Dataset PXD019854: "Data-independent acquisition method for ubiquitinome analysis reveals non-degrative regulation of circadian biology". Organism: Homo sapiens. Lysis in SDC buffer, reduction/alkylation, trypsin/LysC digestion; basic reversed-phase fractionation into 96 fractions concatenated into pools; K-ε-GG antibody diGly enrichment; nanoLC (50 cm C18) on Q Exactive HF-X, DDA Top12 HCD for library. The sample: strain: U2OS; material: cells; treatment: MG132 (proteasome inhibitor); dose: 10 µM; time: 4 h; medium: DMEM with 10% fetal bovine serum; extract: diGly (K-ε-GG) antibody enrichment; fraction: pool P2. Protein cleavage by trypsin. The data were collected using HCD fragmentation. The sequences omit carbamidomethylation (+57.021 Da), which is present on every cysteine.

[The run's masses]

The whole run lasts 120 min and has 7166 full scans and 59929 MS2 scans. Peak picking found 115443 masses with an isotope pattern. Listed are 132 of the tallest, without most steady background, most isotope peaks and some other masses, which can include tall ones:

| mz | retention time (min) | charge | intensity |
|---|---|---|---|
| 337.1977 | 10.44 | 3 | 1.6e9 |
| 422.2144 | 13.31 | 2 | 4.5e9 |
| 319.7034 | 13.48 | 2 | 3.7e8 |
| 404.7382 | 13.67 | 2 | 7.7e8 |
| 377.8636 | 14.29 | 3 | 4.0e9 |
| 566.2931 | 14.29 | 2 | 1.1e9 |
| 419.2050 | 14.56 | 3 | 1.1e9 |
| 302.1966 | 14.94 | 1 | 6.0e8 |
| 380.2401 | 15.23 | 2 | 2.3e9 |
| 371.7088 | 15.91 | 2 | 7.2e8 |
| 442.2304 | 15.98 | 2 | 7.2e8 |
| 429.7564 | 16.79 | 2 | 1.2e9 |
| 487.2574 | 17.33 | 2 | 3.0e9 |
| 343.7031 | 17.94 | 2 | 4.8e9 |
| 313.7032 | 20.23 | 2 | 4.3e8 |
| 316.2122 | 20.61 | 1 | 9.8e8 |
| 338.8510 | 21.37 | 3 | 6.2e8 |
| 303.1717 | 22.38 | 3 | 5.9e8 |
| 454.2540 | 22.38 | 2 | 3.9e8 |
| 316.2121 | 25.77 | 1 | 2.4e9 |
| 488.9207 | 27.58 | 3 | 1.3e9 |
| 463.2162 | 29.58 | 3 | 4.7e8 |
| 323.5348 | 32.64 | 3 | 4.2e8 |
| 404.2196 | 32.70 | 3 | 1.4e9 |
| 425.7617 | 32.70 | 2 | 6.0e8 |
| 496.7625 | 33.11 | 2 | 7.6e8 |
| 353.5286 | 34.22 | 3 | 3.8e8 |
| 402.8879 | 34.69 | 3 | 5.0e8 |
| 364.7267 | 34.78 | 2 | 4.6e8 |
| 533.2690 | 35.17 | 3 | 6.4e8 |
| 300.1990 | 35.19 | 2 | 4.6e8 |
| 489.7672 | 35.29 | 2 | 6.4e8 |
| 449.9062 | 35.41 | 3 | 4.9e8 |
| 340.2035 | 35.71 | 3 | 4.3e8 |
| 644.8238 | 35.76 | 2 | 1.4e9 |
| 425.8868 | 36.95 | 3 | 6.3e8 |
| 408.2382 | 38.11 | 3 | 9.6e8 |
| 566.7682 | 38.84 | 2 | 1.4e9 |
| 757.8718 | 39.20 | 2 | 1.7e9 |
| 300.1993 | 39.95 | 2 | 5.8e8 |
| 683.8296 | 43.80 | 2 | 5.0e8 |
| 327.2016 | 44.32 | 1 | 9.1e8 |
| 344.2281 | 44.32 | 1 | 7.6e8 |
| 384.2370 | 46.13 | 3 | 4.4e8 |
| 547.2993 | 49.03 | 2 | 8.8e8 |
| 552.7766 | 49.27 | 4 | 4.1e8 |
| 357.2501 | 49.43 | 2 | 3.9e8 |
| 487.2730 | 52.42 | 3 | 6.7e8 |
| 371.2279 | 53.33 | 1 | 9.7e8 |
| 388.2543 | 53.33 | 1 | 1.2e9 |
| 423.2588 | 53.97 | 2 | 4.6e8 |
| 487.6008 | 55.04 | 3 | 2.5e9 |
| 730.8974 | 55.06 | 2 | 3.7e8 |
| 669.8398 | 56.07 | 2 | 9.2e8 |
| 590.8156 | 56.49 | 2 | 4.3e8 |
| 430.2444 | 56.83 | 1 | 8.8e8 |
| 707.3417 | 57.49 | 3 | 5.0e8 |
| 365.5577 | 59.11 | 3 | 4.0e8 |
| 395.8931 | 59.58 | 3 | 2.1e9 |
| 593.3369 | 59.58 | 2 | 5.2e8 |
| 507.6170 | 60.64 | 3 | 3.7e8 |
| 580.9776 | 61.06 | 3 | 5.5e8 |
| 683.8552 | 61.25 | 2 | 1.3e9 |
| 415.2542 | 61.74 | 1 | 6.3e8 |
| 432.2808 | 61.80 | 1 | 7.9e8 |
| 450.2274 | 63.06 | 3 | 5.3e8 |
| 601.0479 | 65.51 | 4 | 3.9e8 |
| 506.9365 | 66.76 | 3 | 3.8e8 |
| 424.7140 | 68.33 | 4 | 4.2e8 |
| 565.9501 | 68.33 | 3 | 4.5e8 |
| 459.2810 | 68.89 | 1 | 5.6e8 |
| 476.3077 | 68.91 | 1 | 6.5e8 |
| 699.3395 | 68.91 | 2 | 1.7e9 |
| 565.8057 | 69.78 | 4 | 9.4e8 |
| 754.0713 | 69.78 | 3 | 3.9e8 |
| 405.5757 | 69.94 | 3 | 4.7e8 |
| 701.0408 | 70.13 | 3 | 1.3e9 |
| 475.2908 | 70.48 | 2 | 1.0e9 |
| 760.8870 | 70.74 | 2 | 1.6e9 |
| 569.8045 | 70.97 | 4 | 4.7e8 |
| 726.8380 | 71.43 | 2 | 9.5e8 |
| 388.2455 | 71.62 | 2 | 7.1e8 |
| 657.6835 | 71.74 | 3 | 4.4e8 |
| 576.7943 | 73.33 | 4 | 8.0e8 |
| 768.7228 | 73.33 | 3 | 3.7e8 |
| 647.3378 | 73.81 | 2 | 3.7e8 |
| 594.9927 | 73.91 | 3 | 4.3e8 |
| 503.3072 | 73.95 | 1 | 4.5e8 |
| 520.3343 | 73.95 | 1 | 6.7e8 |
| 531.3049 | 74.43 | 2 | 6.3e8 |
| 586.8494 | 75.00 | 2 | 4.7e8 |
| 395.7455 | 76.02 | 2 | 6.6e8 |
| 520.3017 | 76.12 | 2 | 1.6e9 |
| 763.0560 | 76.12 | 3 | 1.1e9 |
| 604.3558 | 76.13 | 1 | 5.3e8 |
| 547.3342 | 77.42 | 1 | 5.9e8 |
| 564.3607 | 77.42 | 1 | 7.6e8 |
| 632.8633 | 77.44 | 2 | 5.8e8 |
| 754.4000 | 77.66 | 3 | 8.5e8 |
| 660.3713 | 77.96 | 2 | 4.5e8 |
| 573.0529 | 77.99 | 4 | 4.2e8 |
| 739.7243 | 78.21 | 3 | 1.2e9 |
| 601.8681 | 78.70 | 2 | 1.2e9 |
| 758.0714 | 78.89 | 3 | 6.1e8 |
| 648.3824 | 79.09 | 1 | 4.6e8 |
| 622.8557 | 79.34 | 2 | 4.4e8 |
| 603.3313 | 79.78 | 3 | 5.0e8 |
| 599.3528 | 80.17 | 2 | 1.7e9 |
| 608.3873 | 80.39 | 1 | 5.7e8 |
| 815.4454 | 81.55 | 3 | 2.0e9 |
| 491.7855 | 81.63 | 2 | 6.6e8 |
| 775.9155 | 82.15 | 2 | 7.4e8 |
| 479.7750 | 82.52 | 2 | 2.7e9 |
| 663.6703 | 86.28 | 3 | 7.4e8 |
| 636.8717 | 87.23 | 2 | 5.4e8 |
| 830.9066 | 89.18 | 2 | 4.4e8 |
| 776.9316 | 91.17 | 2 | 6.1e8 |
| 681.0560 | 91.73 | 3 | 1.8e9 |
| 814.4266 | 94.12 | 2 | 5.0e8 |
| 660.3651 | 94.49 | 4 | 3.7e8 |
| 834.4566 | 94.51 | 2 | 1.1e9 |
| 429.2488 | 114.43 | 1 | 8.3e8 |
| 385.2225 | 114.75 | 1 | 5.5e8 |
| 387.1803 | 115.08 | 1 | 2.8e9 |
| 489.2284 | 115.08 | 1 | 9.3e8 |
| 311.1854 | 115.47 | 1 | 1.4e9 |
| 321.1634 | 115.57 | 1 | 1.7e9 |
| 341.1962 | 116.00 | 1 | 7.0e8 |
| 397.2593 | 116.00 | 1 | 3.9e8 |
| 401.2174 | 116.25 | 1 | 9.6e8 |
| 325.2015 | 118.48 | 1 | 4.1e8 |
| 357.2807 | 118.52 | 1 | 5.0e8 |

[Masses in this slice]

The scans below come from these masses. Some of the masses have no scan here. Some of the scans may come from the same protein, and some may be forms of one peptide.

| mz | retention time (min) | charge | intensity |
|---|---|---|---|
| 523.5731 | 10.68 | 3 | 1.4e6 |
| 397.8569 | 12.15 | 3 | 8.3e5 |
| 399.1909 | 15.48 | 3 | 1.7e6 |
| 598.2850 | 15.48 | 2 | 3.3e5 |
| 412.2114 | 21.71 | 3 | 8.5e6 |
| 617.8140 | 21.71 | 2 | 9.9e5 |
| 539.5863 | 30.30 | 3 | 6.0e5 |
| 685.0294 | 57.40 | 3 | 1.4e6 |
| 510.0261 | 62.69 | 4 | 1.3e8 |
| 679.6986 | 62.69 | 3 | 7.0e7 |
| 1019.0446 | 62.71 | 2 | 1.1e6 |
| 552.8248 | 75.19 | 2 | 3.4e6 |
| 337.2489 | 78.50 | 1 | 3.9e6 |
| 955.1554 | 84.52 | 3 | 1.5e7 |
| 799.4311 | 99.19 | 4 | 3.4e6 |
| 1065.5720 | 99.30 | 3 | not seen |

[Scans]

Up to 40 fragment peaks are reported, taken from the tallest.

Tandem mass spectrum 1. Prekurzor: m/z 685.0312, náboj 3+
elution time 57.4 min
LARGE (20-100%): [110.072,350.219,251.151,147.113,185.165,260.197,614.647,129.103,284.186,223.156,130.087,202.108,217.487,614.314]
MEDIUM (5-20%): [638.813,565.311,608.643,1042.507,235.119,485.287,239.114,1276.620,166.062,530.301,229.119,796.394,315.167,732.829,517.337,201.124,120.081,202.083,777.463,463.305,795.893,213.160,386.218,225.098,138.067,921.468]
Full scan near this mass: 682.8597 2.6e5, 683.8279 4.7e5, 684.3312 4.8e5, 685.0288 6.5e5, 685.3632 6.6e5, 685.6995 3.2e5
Hits: unassigned

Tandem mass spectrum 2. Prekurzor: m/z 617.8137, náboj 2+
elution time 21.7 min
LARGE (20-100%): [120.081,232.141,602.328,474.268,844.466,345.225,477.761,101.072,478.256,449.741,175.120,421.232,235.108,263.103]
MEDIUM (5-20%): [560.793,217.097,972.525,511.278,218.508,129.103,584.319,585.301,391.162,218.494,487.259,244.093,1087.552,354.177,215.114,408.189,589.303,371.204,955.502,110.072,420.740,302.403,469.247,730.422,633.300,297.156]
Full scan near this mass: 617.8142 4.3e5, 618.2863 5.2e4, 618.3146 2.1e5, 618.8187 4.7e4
Hits:
1. FDQK(gg)QELGR | 0.99
Fragment ions:
101.072	imm(Q)
120.081	imm(F)
175.120	y1
215.114	y2-NH3
232.141	y2
235.108	a2
244.093	internal-DQ
263.103	b2
345.225	y3
371.204	internal-QK(gg)
391.162	b3
474.268	y4
477.761	y7-H2O++
478.256	y7-NH3++
584.319	y5-H2O
585.301	y5-NH3
602.328	y5
633.300	b4
844.466	y6
955.502	y7-NH3
972.525	y7
1087.552	y8

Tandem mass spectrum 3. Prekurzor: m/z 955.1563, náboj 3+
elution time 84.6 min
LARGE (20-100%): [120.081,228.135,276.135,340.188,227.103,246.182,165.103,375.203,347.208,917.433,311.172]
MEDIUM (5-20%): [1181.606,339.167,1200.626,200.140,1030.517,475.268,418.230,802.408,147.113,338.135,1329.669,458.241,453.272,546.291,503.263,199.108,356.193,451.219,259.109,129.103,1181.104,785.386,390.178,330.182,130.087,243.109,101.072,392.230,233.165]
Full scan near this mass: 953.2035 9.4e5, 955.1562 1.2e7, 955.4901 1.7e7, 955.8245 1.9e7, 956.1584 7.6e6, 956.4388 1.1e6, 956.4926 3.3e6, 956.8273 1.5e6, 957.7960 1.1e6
Hits:
1. GGIFQPELLSSYK(gg)EGLLDQQQGDVK | 0.99
Fragment ions:
101.072	imm(Q)
120.081	imm(F)
129.103	y1-H2O
130.087	y1-NH3
147.113	y1
199.108	internal-PE-CO
200.140	a3
227.103	internal-PE
228.135	b3
246.182	y2
276.135	internal-FQ
338.135	internal-SSY
340.188	internal-PEL
347.208	a4
375.203	b4
418.230	y4
451.219	internal-LSSY
453.272	internal-PELL
475.268	a5
503.263	b5
546.291	y5
785.386	y7-NH3
802.408	y7
917.433	y8
1030.517	y9
1181.104	y20++
1181.606	y20++ isotope
1200.626	y11
1329.669	y12

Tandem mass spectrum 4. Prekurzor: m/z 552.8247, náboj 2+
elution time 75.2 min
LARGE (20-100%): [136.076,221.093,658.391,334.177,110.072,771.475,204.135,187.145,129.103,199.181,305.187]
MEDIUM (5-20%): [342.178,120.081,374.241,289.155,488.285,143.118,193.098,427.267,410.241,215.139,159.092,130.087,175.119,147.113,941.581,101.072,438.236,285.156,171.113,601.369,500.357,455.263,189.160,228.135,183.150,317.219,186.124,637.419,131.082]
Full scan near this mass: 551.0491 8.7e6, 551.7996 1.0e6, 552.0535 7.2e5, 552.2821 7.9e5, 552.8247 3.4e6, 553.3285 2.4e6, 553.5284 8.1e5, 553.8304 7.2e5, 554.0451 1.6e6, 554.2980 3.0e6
Hits:
1. YGLIGLNGIGK | 0.99
Fragment ions:
129.103	y1-H2O
130.087	y1-NH3
136.076	imm(Y)
143.118	internal-GL-CO
147.113	y1
171.113	internal-GL
186.124	y2-H2O
193.098	a2
204.135	y2
221.093	b2
228.135	internal-LN
285.156	internal-GLN
317.219	y3
334.177	b3
342.178	internal-GLNG
374.241	y4
488.285	y5
601.369	y6
658.391	y7
771.475	y8
941.581	y10

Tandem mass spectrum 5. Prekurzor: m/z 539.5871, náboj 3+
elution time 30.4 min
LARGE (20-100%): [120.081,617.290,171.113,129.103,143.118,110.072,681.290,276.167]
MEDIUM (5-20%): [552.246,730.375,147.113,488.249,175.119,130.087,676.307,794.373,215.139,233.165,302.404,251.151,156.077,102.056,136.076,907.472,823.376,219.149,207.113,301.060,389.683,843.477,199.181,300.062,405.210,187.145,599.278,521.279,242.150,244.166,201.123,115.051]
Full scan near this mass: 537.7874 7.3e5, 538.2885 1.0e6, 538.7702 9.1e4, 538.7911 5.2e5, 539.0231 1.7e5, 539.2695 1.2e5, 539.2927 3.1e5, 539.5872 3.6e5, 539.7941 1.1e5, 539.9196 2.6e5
Hits:
1. M(ox)K(gg)SQAFIEM(ox)ETR | 0.99
Fragment ions:
102.056	imm(E)
120.081	imm(F)
175.119	y1
276.167	y2
405.210	y3
488.249	y4-CH4SO
552.246	y4
617.290	y5-CH4SO
676.307	b5
681.290	y5
730.375	y6-CH4SO
794.373	y6
823.376	b6

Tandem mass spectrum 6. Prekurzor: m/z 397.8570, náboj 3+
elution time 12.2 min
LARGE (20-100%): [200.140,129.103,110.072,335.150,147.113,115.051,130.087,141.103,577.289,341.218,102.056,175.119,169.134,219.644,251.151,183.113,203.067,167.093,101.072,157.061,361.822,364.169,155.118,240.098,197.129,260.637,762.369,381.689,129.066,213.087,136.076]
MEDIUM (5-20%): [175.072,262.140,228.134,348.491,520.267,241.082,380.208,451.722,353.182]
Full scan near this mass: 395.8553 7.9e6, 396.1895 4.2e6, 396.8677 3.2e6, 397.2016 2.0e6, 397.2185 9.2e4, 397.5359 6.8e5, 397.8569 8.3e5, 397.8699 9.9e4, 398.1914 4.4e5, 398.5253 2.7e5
Hits:
1. NLSDGQK(gg)CR | 0.99
Fragment ions:
101.072	imm(Q)
175.119	y1
200.140	a2
228.134	b2
335.150	y2
381.689	y5++
577.289	y3
762.369	y5

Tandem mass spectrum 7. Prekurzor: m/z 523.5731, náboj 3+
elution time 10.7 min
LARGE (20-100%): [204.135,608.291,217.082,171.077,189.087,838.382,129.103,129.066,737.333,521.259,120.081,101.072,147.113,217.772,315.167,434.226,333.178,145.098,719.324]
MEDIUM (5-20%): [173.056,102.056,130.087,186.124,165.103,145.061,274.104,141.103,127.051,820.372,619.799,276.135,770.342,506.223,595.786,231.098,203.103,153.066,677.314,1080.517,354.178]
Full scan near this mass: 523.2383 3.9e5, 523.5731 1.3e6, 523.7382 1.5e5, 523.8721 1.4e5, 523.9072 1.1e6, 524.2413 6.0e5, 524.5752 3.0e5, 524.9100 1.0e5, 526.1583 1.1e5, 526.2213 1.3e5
Hits:
1. TDGSQK(gg)TESSTEGK | 0.99
Fragment ions:
101.072	imm(Q)
102.056	imm(E)
127.051	internal-GS-H2O
129.103	y1-H2O
130.087	y1-NH3
145.061	internal-GS
147.113	y1
173.056	internal-DG
186.124	y2-H2O
189.087	a2
203.103	internal-TE-CO
204.135	y2
217.082	b2
231.098	internal-TE
274.104	b3
315.167	y3-H2O
333.178	y3
434.226	y4
521.259	y5
595.786	y10-H2O++
608.291	y6
719.324	y7-H2O
737.333	y7
820.372	y8-H2O
838.382	y8
1080.517	y9

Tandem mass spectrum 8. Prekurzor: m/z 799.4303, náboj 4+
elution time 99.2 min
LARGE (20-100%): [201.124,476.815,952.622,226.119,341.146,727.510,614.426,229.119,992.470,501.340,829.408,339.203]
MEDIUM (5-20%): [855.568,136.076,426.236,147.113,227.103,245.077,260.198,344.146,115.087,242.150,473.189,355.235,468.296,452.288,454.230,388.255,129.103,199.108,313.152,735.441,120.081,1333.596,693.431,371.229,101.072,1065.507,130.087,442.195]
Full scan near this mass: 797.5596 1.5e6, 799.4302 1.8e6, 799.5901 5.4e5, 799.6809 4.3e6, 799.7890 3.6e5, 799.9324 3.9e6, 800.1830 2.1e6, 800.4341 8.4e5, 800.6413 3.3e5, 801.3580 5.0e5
Hits:
1. DLDELSRYPEDK(gg)ITPENLPQILLQLK | 0.99
Fragment ions:
101.072	imm(Q)
129.103	y1-H2O
130.087	y1-NH3
136.076	imm(Y)
147.113	y1
199.108	internal-TP
201.124	a2
226.119	internal-PQ
227.103	internal-PE
229.119	b2
242.150	internal-QI
245.077	internal-DE
260.198	y2
339.203	internal-LPQ
341.146	internal-PEN
344.146	b3
355.235	internal-QIL
371.229	y3-NH3
388.255	y3
442.195	internal-TPEN
452.288	internal-LPQI
454.230	internal-PENL
468.296	y8-NH3++
473.189	b4
476.815	y8++
501.340	y4
614.426	y5
693.431	internal-PQILLQ
727.510	y6
829.408	b7
855.568	y7
952.622	y8
992.470	b8
1065.507	b17++
1333.596	b11

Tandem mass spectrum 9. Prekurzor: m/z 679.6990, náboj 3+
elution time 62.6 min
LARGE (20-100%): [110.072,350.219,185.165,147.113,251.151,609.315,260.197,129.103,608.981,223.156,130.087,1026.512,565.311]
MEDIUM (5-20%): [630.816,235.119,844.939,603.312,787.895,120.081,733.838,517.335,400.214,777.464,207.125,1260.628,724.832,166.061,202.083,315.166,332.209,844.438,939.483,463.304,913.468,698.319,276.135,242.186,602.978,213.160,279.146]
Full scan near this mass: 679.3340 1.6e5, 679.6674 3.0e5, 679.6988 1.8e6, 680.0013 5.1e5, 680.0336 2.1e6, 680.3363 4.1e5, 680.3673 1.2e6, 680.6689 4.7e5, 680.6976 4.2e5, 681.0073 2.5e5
Hits:
1. VIHLSNLPHSGYSDSAVLK | 0.99
Fragment ions:
110.072	imm(H)
129.103	y1-H2O
130.087	y1-NH3
147.113	y1
185.165	a2
202.083	internal-SN
207.125	internal-PH-CO
213.160	b2
223.156	internal-IH-CO
235.119	internal-PH
242.186	y2-H2O
251.151	internal-IH
260.197	y2
315.166	internal-LSN
332.209	b3-H2O
350.219	b3
463.304	b4
517.335	y5
608.981	y17+++
609.315	y17+++ isotope
630.816	y12++
777.464	b7
787.895	y15++
844.438	y16++
844.939	y16++ isotope
939.483	y9
1026.512	y10
1260.628	y12

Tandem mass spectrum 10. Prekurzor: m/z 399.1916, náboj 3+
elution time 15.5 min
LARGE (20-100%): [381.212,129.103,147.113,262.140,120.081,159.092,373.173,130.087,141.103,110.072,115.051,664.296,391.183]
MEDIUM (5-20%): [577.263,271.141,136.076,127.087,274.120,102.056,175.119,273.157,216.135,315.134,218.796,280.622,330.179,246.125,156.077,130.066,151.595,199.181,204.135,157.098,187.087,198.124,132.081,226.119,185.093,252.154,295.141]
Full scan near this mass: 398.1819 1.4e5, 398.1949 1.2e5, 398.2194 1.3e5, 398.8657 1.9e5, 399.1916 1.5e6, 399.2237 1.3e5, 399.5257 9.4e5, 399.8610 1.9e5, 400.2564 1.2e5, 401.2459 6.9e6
Hits:
1. SK(gg)TTSWEDK | 0.99
Fragment ions:
102.056	imm(E)
129.103	y1-H2O
130.087	y1-NH3
147.113	y1
159.092	imm(W)
187.087	y3-H2O++
262.140	y2
280.622	y4-NH3++
330.179	b2
373.173	y3-H2O
391.183	y3
577.263	y4
664.296	y5

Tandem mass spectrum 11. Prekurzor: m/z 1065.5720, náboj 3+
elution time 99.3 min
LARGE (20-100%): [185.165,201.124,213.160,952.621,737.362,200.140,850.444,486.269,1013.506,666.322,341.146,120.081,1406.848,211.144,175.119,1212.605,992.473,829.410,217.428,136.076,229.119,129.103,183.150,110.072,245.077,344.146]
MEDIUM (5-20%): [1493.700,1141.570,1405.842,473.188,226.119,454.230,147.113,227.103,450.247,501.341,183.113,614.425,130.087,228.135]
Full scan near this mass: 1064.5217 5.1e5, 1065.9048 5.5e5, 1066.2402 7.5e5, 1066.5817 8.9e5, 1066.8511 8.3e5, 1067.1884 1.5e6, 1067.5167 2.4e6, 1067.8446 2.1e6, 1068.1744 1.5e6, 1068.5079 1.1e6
Same neutral mass as scan 8, in a different charge state and at about the same time. The peaks in common include that scan's b3, b4, b7, b8, y1, y4, y5 and y8.
Hits:
1. DLDELSRYPEDK(gg)ITPENLPQILLQLK | 0.90
Fragment ions:
129.103	y1-H2O
130.087	y1-NH3
136.076	imm(Y)
147.113	y1
201.124	a2
229.119	b2
341.146	internal-PEN
344.146	b3
454.230	internal-PENL
473.188	b4
486.269	internal-ELSR
501.341	y4
614.425	y5
829.410	b7
952.621	y8
992.473	b8
1405.842	y12
1406.848	y12 isotope

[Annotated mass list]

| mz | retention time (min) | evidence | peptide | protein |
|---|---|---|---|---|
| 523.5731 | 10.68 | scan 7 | TDGSQK(gg)TESSTEGK | MATR3 |
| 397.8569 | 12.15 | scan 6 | NLSDGQK(gg)CR | ABCF2 |
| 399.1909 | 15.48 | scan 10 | SK(gg)TTSWEDK | URB2 |
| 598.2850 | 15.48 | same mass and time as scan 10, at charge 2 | SK(gg)TTSWEDK | URB2 |
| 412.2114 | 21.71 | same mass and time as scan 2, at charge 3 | FDQK(gg)QELGR | MATR3 |
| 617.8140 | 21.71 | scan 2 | FDQK(gg)QELGR | MATR3 |
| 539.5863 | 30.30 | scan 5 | M(ox)K(gg)SQAFIEM(ox)ETR | MATR3 |
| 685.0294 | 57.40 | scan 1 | unknown | - |
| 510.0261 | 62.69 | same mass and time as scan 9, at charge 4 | VIHLSNLPHSGYSDSAVLK | MATR3 |
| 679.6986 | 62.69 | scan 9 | VIHLSNLPHSGYSDSAVLK | MATR3 |
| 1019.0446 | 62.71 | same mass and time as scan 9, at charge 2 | VIHLSNLPHSGYSDSAVLK | MATR3 |
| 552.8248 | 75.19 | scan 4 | YGLIGLNGIGK | ABCF2 |
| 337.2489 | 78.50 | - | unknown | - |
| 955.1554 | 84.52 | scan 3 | GGIFQPELLSSYK(gg)EGLLDQQQGDVK | URB2 |
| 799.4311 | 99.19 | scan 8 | DLDELSRYPEDK(gg)ITPENLPQILLQLK | MATR3 |
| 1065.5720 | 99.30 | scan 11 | DLDELSRYPEDK(gg)ITPENLPQILLQLK | MATR3 |

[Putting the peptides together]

- Scans 2, 5, 7, 8, 9 and 11: 5 peptides of Matrin-3 (MATR3, P43243). These scans cover residues 121-146, 488-515, 531-542 and 612-625 of its 847 residues.
- Scans 3 and 10: 2 peptides of Unhealthy ribosome biogenesis protein 2 homolog (URB2, Q14146). These scans cover residues 14-22 and 243-267 of its 1524 residues.
- Scans 4 and 6: 2 peptides of ATP-binding cassette sub-family F member 2 (ABCF2, Q9UG63). These scans cover residues 114-124 and 516-524 of its 623 residues.